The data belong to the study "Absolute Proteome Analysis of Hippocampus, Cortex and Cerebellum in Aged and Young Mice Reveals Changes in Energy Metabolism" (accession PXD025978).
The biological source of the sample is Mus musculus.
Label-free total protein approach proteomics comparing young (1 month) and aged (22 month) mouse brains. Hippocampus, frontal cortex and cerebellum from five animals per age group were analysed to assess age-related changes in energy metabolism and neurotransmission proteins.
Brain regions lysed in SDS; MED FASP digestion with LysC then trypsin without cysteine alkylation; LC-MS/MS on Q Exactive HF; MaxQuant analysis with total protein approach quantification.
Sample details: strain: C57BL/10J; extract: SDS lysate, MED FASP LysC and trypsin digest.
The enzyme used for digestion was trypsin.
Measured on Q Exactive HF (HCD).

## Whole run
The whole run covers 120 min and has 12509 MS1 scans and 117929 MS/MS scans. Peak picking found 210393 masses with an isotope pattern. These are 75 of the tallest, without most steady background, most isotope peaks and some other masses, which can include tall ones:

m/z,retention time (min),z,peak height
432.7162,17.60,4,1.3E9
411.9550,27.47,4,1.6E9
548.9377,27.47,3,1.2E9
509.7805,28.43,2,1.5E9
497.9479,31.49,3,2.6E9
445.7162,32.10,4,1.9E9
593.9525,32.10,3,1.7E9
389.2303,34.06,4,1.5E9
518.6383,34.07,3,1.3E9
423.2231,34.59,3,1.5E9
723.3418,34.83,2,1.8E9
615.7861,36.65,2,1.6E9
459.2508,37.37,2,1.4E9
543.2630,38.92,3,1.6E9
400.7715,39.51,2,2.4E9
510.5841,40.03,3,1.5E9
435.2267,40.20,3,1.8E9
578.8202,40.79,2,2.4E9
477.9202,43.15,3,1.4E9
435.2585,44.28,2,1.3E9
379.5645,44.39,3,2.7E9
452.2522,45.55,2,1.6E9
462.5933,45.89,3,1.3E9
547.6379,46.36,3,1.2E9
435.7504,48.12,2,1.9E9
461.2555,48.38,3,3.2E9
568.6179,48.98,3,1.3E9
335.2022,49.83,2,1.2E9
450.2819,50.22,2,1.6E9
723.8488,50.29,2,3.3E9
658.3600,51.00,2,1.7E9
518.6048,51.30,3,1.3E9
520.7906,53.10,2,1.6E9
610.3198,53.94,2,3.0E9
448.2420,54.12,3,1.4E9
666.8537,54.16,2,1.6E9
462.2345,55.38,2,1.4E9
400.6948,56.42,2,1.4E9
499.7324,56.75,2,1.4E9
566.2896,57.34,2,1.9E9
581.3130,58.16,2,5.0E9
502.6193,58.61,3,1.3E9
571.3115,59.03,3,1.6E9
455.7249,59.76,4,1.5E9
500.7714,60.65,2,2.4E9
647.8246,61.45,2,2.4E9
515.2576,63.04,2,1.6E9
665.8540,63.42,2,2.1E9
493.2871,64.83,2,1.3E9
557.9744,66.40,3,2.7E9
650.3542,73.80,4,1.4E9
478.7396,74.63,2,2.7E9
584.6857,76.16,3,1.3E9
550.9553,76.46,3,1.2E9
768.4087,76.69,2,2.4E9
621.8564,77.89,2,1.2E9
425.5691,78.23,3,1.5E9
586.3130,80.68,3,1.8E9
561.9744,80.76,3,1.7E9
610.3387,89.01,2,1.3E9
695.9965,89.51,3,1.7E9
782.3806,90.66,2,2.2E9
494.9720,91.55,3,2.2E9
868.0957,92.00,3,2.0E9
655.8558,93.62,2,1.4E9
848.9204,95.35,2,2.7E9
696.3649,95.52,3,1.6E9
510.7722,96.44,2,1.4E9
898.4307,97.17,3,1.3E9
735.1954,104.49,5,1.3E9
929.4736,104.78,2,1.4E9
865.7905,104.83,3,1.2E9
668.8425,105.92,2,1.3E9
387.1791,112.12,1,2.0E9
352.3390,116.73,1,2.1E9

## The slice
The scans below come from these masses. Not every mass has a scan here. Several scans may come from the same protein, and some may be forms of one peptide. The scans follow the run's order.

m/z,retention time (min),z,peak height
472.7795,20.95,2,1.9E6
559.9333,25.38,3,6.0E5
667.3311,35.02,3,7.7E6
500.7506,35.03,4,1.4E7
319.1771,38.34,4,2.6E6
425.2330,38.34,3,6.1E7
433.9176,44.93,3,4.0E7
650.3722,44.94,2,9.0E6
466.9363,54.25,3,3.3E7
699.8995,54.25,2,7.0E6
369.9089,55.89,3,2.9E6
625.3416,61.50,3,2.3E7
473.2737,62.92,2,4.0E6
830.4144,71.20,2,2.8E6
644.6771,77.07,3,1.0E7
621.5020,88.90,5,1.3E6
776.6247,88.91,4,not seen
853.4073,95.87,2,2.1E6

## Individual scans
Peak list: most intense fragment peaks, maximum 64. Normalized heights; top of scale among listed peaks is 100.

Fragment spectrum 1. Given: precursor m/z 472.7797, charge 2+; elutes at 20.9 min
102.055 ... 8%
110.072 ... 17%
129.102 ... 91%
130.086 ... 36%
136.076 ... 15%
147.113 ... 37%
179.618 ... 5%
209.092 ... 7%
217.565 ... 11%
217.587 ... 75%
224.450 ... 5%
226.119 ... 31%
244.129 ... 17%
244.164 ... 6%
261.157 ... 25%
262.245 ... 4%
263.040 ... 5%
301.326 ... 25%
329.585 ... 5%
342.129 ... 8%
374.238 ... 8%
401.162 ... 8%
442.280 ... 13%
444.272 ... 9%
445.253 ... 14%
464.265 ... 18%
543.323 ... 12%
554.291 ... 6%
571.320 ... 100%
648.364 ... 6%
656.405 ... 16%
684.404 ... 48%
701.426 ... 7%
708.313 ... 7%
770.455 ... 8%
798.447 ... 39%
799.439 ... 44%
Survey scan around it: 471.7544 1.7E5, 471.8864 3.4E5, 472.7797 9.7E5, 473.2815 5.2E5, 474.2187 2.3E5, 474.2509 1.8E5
Rank 1: RITAELNK, 95%
Protein: Microtubule cross-linking factor 3 (Mtcl3, Q6NZL0)
Annotation:
102.06 → immonium E
129.10 → y(1)-H2O
130.09 → y(1)-NH3
147.11 → y(1)
244.13 → y(2)-NH3
261.16 → y(2)
374.24 → y(3)
442.28 → b(4)
464.27 → precursor-NH3^2
543.32 → a(5)
554.29 → b(5)-NH3
571.32 → b(5)
656.41 → a(6)
684.40 → b(6)
770.46 → y(7)-H2O
798.45 → b(7)

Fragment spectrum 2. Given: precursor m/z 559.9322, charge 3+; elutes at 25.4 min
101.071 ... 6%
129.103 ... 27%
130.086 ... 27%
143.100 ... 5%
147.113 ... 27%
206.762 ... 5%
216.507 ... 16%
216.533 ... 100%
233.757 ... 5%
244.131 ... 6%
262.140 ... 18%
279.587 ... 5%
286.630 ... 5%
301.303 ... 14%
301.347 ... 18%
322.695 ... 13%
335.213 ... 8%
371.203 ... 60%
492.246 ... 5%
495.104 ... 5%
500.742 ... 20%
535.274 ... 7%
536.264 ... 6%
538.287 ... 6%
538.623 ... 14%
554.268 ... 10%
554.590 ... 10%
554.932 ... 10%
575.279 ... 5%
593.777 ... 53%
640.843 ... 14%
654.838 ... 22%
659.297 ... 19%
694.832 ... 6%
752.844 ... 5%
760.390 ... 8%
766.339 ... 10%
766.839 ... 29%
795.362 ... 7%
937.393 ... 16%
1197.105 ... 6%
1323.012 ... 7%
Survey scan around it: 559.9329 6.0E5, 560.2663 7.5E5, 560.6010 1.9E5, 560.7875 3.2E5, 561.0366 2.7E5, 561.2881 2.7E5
Rank 1: RLRAEN[Deamidated]GSDADMVDK, 95%
Protein: Zinc finger matrin-type protein 4 (Zmat4, Q8BZ94)
Annotation:
129.10 → y(1)-H2O
130.09 → y(1)-NH3
147.11 → y(1)
244.13 → y(2)-H2O
262.14 → y(2)
371.20 → b(6)^2
492.25 → y(4)
500.74 → b(9)^2
536.26 → b(10)^2
593.78 → b(11)^2
659.30 → b(12)^2
766.34 → b(14)^2
937.39 → y(9)

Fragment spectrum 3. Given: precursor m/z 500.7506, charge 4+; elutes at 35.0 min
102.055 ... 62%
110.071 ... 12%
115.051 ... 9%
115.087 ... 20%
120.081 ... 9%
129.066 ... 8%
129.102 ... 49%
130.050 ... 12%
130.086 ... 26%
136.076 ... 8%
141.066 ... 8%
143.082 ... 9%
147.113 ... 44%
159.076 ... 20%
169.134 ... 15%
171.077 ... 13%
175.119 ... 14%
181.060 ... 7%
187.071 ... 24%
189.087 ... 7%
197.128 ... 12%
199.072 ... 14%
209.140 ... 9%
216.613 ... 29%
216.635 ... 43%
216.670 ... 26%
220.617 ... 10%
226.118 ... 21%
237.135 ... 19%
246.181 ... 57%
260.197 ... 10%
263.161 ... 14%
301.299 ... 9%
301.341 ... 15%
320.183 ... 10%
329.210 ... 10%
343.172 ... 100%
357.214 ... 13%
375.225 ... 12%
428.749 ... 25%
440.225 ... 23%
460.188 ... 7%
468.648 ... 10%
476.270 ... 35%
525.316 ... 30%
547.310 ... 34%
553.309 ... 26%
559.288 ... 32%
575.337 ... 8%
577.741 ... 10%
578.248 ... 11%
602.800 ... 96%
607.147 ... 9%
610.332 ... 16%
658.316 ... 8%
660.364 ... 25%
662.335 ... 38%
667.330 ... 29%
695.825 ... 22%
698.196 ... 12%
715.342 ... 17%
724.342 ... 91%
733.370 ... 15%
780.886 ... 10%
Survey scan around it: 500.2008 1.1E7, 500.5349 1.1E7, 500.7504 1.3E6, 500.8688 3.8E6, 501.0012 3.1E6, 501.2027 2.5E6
Rank 1: REGPIGGESDSEEVRNIR, 99%
Protein: Microtubule cross-linking factor 3 (Mtcl3, Q6NZL0)
Annotation:
102.06 → immonium E
175.12 → y(1)
220.62 → b(4)^2
329.21 → y(5)^2
343.17 → b(3)
440.23 → b(4)
525.32 → a(5)
553.31 → b(5)
559.29 → y(9)^2
602.80 → y(10)^2
610.33 → b(6)
658.32 → y(11)-H2O^2
667.33 → precursor^3
715.34 → y(13)-H2O^2
724.34 → y(13)^2
780.89 → y(14)^2

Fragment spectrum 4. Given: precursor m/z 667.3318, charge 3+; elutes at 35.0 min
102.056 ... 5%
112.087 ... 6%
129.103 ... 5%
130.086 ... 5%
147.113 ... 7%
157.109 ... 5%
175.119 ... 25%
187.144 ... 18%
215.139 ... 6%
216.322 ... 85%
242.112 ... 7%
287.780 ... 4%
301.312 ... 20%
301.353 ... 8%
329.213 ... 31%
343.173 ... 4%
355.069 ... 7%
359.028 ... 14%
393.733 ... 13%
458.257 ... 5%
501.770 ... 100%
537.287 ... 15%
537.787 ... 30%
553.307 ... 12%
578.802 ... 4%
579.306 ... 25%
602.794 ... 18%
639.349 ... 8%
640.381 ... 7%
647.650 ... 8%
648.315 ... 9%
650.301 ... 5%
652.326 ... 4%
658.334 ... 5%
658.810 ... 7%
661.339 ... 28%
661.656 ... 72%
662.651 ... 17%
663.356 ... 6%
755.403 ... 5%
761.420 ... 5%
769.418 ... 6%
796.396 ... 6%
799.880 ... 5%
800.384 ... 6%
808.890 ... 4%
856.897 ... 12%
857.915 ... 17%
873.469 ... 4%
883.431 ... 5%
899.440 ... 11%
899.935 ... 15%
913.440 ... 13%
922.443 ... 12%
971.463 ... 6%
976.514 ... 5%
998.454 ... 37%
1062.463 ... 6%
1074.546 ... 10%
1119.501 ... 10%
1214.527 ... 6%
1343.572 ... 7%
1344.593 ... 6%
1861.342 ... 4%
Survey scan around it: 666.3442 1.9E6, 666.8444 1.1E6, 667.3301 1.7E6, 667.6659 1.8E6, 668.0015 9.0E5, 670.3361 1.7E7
The same neutral mass as scan 3, in a different charge state and at about the same time. The peaks in common include scan 3's b(3), b(5), y(1), y(5)^2 and y(10)^2.
Rank 1: REGPIGGESDSEEVRNIR, 99%
Protein: Microtubule cross-linking factor 3 (Mtcl3, Q6NZL0)
Annotation:
102.06 → immonium E
112.09 → immonium R-NH3
157.11 → y(1)-H2O
175.12 → y(1)
329.21 → y(5)^2
343.17 → b(3)
393.73 → y(6)^2
458.26 → y(7)^2
501.77 → y(8)^2
553.31 → b(5)
602.79 → y(10)^2
640.38 → y(5)-NH3
658.81 → y(11)-NH3^2
661.66 → precursor-NH3^3
796.40 → b(8)
799.88 → b(15)^2
800.38 → b(15)^2 iso1
856.90 → b(16)^2
857.92 → y(16)^2
883.43 → b(9)
913.44 → b(17)^2
922.44 → y(17)^2
998.45 → b(10)
1214.53 → b(12)
1343.57 → b(13)

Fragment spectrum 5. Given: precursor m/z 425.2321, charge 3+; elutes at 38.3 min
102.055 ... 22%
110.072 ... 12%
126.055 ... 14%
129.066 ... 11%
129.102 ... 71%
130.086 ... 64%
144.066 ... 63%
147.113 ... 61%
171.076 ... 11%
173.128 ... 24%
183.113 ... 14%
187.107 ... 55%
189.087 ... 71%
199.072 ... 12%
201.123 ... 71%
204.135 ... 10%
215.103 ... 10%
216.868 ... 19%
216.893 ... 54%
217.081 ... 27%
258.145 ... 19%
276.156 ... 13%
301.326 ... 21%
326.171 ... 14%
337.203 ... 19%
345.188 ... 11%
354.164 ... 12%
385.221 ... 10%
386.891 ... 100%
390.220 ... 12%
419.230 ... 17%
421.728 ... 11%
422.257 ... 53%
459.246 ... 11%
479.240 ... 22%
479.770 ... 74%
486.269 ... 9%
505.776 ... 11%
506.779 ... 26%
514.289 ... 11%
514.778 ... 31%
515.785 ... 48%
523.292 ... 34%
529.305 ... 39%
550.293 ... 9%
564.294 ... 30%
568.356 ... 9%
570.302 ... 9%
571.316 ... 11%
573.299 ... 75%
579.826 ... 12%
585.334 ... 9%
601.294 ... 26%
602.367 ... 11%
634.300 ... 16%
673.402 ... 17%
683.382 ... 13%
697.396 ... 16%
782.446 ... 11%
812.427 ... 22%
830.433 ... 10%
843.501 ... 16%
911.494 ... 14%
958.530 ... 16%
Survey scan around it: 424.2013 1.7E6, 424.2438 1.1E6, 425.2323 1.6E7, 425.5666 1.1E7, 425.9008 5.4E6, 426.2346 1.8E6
Rank 1: DIRSEAERLGK, 98%
Protein: Microtubule cross-linking factor 3 (Mtcl3, Q6NZL0)
Annotation:
102.06 → immonium E
129.10 → y(1)-H2O
130.09 → y(1)-NH3
147.11 → y(1)
187.11 → y(2)-NH3
201.12 → a(2)
204.14 → y(2)
337.20 → y(6)^2
385.22 → b(3)
386.89 → y(10)^3
419.23 → precursor-H2O^3
479.24 → b(8)^2
486.27 → internal IRSE
514.29 → y(9)-H2O^2
514.78 → y(9)-NH3^2
523.29 → y(9)^2
564.29 → b(10)^2
571.32 → y(10)-NH3^2
573.30 → a(5)
579.83 → y(10)^2
585.33 → y(5)-NH3
601.29 → b(5)
602.37 → y(5)
673.40 → y(6)

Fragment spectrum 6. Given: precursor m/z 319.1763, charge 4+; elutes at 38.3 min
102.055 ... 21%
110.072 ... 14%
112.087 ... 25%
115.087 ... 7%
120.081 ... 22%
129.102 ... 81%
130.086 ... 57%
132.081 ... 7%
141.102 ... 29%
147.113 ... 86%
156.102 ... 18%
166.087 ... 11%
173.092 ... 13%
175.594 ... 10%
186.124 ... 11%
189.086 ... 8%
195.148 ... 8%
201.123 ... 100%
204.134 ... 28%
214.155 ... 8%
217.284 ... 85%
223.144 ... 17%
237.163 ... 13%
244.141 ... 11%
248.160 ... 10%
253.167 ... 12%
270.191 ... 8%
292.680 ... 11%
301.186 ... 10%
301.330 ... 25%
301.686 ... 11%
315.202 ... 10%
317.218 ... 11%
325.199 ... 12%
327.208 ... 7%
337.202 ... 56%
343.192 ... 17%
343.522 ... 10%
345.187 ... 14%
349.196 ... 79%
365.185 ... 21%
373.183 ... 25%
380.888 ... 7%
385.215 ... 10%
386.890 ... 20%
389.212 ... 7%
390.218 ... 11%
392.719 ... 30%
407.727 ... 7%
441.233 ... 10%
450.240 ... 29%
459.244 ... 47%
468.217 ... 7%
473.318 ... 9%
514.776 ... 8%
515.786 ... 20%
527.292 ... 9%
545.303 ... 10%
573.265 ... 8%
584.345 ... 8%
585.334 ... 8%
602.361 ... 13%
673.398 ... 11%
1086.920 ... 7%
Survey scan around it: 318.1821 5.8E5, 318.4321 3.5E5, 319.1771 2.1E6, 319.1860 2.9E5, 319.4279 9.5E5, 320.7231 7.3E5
Same neutral mass as scan 5, in a different charge state and at about the same time. The peaks in common include scan 5's b(3), y(1), y(2), y(5), y(6), y(6)^2 and y(10)^3.
Rank 1: DIRSEAERLGK, 99%
Protein: Microtubule cross-linking factor 3 (Mtcl3, Q6NZL0)
Annotation:
102.06 → immonium E
112.09 → immonium R-NH3
129.10 → y(1)-H2O
130.09 → y(1)-NH3
147.11 → y(1)
186.12 → y(2)-H2O
201.12 → a(2)
204.13 → y(2)
237.16 → y(4)^2
244.14 → internal RS
270.19 → internal IR
292.68 → y(5)-H2O^2
301.69 → y(5)^2
317.22 → y(3)
337.20 → y(6)^2
349.20 → y(9)^3
373.18 → internal RSE
385.22 → b(3)
386.89 → y(10)^3
392.72 → y(7)-H2O^2
473.32 → y(4)
514.78 → y(9)-NH3^2
584.35 → y(5)-H2O
585.33 → y(5)-NH3
602.36 → y(5)
673.40 → y(6)

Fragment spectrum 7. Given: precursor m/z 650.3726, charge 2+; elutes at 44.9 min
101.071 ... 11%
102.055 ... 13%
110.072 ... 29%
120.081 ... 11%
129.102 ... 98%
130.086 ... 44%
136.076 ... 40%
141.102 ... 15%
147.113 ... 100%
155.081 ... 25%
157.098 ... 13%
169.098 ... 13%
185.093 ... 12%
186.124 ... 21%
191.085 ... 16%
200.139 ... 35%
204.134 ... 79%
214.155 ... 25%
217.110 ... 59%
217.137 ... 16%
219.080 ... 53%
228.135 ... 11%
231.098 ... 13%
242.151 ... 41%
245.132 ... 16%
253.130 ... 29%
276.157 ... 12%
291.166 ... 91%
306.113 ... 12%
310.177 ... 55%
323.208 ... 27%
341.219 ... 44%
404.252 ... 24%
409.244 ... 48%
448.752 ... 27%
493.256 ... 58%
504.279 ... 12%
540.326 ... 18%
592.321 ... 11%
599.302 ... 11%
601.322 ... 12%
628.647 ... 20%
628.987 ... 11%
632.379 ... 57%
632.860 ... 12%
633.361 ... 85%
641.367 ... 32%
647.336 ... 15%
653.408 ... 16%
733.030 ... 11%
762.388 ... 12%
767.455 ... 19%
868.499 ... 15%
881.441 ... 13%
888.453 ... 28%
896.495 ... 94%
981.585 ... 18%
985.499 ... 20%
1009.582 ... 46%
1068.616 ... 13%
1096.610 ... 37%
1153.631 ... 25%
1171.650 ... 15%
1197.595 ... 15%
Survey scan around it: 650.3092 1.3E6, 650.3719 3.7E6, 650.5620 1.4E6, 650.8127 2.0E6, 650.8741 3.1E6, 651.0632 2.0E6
Rank 1: AARLQINELSGK, 99%
Protein: Microtubule cross-linking factor 3 (Mtcl3, Q6NZL0)
Annotation:
101.07 → immonium Q
102.06 → immonium E
129.10 → y(1)-H2O
130.09 → y(1)-NH3
147.11 → y(1)
186.12 → y(2)-H2O
204.13 → y(2)
291.17 → y(3)
404.25 → y(4)
448.75 → b(8)^2
540.33 → b(5)
641.37 → precursor-H2O^2
647.34 → y(6)
653.41 → b(6)
767.46 → b(7)
868.50 → a(8)
896.50 → b(8)
981.59 → a(9)
1009.58 → b(9)
1068.62 → a(10)
1096.61 → b(10)
1153.63 → b(11)

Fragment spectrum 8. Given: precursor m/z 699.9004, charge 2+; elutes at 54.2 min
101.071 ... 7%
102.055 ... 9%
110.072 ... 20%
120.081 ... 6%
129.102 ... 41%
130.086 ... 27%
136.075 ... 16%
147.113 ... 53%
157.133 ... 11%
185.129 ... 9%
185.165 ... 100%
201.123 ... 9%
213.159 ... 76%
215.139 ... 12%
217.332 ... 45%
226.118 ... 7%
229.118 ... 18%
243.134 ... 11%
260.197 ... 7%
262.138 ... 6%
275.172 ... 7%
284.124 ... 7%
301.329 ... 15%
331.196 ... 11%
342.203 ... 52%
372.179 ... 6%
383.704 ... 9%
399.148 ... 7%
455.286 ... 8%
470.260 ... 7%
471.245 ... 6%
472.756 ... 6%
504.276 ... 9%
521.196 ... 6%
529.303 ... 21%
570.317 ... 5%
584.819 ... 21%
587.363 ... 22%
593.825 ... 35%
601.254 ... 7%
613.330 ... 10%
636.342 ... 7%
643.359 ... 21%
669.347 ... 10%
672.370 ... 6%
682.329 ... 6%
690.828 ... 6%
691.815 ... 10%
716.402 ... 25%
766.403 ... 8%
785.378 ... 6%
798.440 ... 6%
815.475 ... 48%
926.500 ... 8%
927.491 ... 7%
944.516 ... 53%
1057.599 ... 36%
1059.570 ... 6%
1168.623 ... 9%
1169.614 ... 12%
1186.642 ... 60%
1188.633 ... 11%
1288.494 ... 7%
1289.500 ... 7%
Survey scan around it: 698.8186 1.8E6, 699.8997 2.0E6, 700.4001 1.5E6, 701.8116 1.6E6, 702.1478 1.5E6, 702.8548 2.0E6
Rank 1: IVELEVENRGLK, 99%
Protein: Microtubule cross-linking factor 3 (Mtcl3, Q6NZL0) (or a close relative)
Annotation:
102.06 → immonium E
129.10 → y(1)-H2O
130.09 → y(1)-NH3
147.11 → y(1)
185.17 → a(2)
201.12 → internal VE-CO
213.16 → b(2)
215.14 → internal EL-CO
229.12 → internal VE
243.13 → internal EL
260.20 → y(2)
342.20 → b(3)
372.18 → internal ELE
455.29 → b(4)
471.25 → internal VELE
472.76 → y(8)^2
529.30 → y(9)^2
584.82 → y(10)-H2O^2
587.36 → y(5)
593.83 → y(10)^2
643.36 → y(11)^2
716.40 → y(6)
798.44 → y(7)-NH3
815.48 → y(7)
927.49 → y(8)-NH3
944.52 → y(8)
1057.60 → y(9)
1168.62 → y(10)-H2O
1169.61 → y(10)-NH3
1186.64 → y(10)

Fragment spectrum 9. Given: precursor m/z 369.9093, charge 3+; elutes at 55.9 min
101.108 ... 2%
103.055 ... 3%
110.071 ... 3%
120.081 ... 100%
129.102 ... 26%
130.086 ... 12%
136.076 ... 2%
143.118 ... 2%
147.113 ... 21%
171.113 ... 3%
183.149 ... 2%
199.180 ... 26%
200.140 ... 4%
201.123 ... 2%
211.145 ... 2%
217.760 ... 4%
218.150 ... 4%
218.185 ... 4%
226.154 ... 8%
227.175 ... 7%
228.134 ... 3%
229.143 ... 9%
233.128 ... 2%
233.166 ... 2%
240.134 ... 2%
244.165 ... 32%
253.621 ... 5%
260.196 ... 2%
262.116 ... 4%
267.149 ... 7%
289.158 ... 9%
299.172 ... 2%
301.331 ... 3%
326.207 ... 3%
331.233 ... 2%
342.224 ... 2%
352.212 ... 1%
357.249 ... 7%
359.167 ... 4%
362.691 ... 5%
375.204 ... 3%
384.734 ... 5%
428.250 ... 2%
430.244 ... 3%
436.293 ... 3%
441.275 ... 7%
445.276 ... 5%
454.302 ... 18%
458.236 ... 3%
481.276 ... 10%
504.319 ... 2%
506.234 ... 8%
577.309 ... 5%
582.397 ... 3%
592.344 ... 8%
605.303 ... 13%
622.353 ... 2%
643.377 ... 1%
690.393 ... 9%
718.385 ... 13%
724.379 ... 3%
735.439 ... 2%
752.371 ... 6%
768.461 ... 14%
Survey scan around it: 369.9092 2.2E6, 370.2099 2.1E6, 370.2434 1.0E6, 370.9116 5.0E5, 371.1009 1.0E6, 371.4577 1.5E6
Rank 1: LLLGEKPPLK, 99%
Protein: Zinc finger matrin-type protein 4 (Zmat4, Q8BZ94)
Annotation:
101.11 → immonium K
129.10 → y(1)-H2O
130.09 → y(1)-NH3
147.11 → y(1)
199.18 → a(2)
227.18 → b(2)
260.20 → y(2)
357.25 → y(3)
384.73 → y(7)^2
428.25 → internal LGEK
436.29 → y(4)-H2O
441.28 → y(8)^2
454.30 → y(4)
582.40 → y(5)
768.46 → y(7)

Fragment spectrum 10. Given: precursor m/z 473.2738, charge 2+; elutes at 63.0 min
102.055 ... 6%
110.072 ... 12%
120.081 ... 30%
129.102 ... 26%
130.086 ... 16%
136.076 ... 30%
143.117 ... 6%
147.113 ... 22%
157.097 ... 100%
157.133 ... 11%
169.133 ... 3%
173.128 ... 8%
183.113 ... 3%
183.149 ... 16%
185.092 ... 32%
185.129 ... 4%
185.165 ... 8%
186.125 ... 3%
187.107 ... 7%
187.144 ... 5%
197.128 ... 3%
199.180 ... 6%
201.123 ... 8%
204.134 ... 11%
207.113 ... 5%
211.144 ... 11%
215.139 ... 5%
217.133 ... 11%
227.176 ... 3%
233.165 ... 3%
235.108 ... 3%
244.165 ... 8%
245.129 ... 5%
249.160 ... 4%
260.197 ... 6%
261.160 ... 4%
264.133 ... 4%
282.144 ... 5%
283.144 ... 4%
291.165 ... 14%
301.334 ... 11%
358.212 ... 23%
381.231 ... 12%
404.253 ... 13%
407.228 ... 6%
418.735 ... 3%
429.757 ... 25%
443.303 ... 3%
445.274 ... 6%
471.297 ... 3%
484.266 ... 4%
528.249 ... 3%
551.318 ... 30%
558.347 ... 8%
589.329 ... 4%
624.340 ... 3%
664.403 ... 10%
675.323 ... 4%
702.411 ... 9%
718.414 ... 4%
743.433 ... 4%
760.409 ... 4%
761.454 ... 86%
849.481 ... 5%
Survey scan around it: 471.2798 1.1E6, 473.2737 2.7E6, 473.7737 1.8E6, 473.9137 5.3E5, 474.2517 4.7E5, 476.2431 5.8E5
Rank 1: SPPIFLSGK, 99%
Protein: General transcription factor II-I (Gtf2i, Q3UHU8)
Annotation:
120.08 → immonium F
129.10 → y(1)-H2O
130.09 → y(1)-NH3
147.11 → y(1)
157.10 → a(2)
173.13 → internal LS-CO
183.11 → internal LS-H2O
183.15 → internal PI-CO
185.09 → b(2)
186.13 → y(2)-H2O
187.11 → y(2)-NH3
201.12 → internal LS
204.13 → y(2)
211.14 → internal PI
233.17 → internal IF-CO
261.16 → internal IF
264.13 → b(3)-H2O
282.14 → b(3)
291.17 → y(3)
358.21 → internal PIF
381.23 → y(7)^2
404.25 → y(4)
429.76 → y(8)^2
471.30 → internal PIFL
551.32 → y(5)
664.40 → y(6)
761.45 → y(7)

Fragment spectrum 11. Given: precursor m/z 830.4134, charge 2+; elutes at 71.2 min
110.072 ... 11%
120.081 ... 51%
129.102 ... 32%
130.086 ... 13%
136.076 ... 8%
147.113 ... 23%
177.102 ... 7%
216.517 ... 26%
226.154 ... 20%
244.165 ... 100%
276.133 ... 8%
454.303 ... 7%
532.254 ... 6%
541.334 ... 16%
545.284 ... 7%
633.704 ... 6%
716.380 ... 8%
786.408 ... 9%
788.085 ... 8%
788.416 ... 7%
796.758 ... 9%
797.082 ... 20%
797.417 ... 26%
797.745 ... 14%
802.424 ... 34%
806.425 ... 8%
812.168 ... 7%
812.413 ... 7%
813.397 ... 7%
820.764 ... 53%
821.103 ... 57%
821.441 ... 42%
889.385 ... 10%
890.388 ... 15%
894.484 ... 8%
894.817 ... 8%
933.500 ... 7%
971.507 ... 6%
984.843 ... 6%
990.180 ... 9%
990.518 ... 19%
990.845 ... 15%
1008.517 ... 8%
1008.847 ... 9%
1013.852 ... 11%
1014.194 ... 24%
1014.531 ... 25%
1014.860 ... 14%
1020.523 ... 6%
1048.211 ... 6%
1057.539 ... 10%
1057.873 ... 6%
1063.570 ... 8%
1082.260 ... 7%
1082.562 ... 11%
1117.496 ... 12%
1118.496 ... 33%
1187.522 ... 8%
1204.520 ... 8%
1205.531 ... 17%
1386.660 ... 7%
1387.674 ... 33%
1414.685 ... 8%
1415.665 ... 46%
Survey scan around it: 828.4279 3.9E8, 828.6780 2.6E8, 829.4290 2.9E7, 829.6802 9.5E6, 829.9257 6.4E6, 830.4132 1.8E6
Rank 1: YRSFYGDLDSPLPK with an M+2 precursor, 80%; or anything else, 20%
Protein: Microtubule cross-linking factor 3 (Mtcl3, Q6NZL0), if the peptide is right
Annotation:
120.08 → immonium F
129.10 → y(1)-H2O
130.09 → y(1)-NH3
136.08 → immonium Y
147.11 → y(1)
226.15 → y(2)-H2O
244.17 → y(2)
454.30 → y(4)
541.33 → y(5)
889.39 → b(7)
890.39 → b(7) iso1
1117.50 → b(9)
1118.50 → b(9) iso1
1204.52 → b(10)
1205.53 → b(10) iso1

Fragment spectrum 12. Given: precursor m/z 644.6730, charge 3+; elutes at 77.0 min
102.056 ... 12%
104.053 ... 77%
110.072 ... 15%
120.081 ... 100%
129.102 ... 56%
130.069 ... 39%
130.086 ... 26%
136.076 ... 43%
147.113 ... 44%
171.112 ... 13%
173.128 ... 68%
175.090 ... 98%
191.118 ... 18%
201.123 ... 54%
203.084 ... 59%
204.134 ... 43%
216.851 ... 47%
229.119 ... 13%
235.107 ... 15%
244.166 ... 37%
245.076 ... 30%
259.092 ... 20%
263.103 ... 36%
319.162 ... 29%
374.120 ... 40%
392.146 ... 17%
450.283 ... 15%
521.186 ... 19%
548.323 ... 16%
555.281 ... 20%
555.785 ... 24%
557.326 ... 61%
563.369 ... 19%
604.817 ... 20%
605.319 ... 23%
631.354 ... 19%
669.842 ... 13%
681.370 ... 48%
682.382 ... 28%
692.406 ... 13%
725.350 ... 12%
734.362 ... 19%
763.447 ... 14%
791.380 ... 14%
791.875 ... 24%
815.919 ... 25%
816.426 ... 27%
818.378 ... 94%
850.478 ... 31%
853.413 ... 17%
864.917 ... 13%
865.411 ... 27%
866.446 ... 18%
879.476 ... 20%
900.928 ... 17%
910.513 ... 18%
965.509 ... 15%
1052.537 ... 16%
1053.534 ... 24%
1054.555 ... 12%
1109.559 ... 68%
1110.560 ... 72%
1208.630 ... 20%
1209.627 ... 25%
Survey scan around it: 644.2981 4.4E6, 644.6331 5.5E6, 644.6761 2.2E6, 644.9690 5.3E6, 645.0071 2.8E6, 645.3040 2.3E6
Rank 1: SLTPTRSFYPTPGPWPK, 90%
Protein: Microtubule cross-linking factor 3 (Mtcl3, Q6NZL0)
Annotation:
120.08 → immonium F
129.10 → y(1)-H2O
130.09 → y(1)-NH3
136.08 → immonium Y
147.11 → y(1)
173.13 → a(2)
201.12 → b(2)
244.17 → y(2)
681.37 → y(6)
815.92 → y(14)^2
816.43 → y(14)^2 iso1
866.45 → y(15)^2
879.48 → y(8)
1053.53 → b(9)
Likely also present: MAFDEEVGSDSAELFRK, 3+, precursor 644.30. Ions: b(2) 203.08, y(3) 450.28, y(4) 563.37, y(5) 692.41, y(6) 763.45, y(7) 850.48, y(8) 965.51, y(9) 1052.54, y(10) 1109.56, y(11) 1208.63

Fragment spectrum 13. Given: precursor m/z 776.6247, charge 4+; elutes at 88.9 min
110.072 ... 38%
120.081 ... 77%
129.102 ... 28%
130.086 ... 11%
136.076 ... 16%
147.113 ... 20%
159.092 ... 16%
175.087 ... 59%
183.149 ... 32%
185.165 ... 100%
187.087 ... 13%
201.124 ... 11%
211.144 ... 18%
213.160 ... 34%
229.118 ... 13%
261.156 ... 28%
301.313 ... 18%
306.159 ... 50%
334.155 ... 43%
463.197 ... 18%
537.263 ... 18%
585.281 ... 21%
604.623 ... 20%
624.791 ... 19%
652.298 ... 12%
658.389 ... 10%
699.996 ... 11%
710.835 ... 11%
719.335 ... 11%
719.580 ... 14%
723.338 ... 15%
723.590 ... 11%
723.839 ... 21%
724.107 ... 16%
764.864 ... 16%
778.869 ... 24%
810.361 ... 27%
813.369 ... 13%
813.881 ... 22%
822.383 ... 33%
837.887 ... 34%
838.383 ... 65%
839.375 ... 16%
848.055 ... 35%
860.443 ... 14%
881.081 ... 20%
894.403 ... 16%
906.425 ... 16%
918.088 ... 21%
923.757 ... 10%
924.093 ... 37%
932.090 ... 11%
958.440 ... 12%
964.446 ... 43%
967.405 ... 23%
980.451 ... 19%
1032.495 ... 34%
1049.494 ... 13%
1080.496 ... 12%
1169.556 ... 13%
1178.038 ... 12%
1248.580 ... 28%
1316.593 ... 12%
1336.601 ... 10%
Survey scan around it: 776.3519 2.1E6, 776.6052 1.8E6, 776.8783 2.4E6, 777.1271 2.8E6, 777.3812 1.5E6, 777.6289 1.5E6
Rank 1: VLPLEEAYRFHEFHSPALEDADFENK, 90%
Protein: EH domain-containing protein 4 (Ehd4, Q9EQP2)
Annotation:
110.07 → immonium H
120.08 → immonium F
129.10 → y(1)-H2O
130.09 → y(1)-NH3
136.08 → immonium Y
147.11 → y(1)
185.17 → a(2)
187.09 → y(3)-NH3^2
213.16 → b(2)
261.16 → y(2)
537.26 → y(4)
624.79 → y(11)^2
652.30 → y(5)
723.34 → y(6)
723.59 → y(24)^4
723.84 → y(24)^4 iso1
810.36 → y(14)^2
894.40 → y(22)^3
932.09 → y(23)^3
964.45 → y(24)^3
967.41 → y(8)
1080.50 → y(9)
1248.58 → y(11)

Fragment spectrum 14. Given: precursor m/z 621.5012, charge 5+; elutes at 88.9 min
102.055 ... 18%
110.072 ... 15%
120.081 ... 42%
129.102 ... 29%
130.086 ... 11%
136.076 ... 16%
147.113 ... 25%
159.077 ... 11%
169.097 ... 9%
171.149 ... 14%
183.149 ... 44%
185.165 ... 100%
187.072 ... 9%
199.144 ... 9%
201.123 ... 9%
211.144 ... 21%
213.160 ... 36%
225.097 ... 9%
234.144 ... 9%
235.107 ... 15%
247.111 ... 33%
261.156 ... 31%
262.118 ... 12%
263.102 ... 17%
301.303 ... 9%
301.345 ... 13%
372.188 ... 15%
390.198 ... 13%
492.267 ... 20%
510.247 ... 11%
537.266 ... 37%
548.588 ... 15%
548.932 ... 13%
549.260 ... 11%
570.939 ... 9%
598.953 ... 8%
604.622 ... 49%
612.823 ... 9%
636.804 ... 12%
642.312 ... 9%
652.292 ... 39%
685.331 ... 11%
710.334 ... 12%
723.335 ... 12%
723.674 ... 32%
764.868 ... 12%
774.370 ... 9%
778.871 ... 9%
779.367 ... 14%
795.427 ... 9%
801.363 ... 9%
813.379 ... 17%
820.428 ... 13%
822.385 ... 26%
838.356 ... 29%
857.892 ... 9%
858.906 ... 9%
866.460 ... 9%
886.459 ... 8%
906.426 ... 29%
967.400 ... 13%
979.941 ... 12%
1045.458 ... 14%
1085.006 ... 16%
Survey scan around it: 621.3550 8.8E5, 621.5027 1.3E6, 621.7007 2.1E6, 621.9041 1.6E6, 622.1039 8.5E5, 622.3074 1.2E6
The same neutral mass as scan 13, at another charge and at about the same time. Recurring here: scan 13's b(2), y(1), y(2), y(4), y(5), y(6) and y(8).
Rank 1: VLPLEEAYRFHEFHSPALEDADFENK, 90%
Protein: EH domain-containing protein 4 (Ehd4, Q9EQP2)
Annotation:
102.06 → immonium E
110.07 → immonium H
120.08 → immonium F
129.10 → y(1)-H2O
130.09 → y(1)-NH3
136.08 → immonium Y
147.11 → y(1)
185.17 → a(2)
213.16 → b(2)
261.16 → y(2)
372.19 → y(3)-H2O
390.20 → y(3)
537.27 → y(4)
652.29 → y(5)
723.34 → y(6)
801.36 → y(14)-H2O^2
838.36 → y(7)
967.40 → y(8)

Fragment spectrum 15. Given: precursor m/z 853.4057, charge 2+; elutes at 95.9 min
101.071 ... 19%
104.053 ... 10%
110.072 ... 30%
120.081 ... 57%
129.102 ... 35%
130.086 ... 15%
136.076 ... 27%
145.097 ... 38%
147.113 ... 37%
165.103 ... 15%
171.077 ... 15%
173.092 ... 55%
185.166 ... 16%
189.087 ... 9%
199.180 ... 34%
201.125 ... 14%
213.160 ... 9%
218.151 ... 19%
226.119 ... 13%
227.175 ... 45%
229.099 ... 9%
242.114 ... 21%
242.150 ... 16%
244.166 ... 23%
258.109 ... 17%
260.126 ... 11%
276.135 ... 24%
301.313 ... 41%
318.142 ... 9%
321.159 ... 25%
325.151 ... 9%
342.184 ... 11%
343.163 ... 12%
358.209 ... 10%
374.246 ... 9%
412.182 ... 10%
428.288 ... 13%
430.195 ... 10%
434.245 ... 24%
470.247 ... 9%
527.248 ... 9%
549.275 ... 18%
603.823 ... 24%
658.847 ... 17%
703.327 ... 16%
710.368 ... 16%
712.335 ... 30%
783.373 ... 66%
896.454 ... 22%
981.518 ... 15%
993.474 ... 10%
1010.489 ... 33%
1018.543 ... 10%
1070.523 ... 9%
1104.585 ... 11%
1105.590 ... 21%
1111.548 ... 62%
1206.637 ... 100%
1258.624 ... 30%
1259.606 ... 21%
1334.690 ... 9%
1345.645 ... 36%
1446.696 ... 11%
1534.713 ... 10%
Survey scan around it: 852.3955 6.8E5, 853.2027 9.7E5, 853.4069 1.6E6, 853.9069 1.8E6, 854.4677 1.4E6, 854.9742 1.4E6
Rank 1: TASTSFTNIAYDLCAK, 99%
Protein: Heparan sulfate 2-O-sulfotransferase 1 (Hs2st1, Q8R3H7)
Annotation:
120.08 → immonium F
129.10 → y(1)-H2O
130.09 → y(1)-NH3
136.08 → immonium Y
145.10 → a(2)
147.11 → y(1)
171.08 → internal ST-H2O
173.09 → b(2)
189.09 → internal ST
201.13 → y(2)-NH3
218.15 → y(2)
242.11 → b(3)-H2O
260.13 → b(3)
321.16 → y(3)
343.16 → b(4)-H2O
430.20 → b(5)-H2O
434.25 → y(4)
549.28 → y(5)
712.34 → y(6)
783.37 → y(7)
896.45 → y(8)
993.47 → y(9)-NH3
1010.49 → y(9)
1111.55 → y(10)
1258.62 → y(11)
1345.65 → y(12)
1446.70 → y(13)

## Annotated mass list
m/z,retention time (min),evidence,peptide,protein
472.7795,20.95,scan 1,RITAELNK,Mtcl3
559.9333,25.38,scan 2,RLRAEN[Deamidated]GSDADMVDK,Zmat4
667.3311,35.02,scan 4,REGPIGGESDSEEVRNIR,Mtcl3
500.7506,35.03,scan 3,REGPIGGESDSEEVRNIR,Mtcl3
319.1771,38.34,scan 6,DIRSEAERLGK,Mtcl3
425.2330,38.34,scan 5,DIRSEAERLGK,Mtcl3
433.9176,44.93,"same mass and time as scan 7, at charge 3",AARLQINELSGK,Mtcl3
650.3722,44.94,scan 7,AARLQINELSGK,Mtcl3
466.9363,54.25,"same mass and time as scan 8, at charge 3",IVELEVENRGLK,Mtcl3 (or a close relative)
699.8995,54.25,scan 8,IVELEVENRGLK,Mtcl3 (or a close relative)
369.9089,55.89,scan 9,LLLGEKPPLK,Zmat4
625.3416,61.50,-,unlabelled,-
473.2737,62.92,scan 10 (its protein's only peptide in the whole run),SPPIFLSGK,Gtf2i (rests on one peptide)
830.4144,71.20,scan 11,YRSFYGDLDSPLPK with an M+2 precursor (uncertain),"Mtcl3, if the peptide is right"
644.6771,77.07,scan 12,SLTPTRSFYPTPGPWPK,Mtcl3
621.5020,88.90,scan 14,VLPLEEAYRFHEFHSPALEDADFENK,Ehd4
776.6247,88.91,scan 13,VLPLEEAYRFHEFHSPALEDADFENK,Ehd4
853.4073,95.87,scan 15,TASTSFTNIAYDLCAK,Hs2st1

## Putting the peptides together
- Scans 1, 3, 4, 5, 6, 7, 8 and 12: 6 peptides of Microtubule cross-linking factor 3 (Mtcl3, Q6NZL0). These scans cover residues 603-614, 670-677, 705-716, 771-805 and 815-825 of its 945 residues. 1 of the peptides could also come from a close relative. Scan 11 may belong here too.
- Scans 2 and 9: 2 peptides of Zinc finger matrin-type protein 4 (Zmat4, Q8BZ94). These scans cover residues 59-73 and 105-114 of its 229 residues.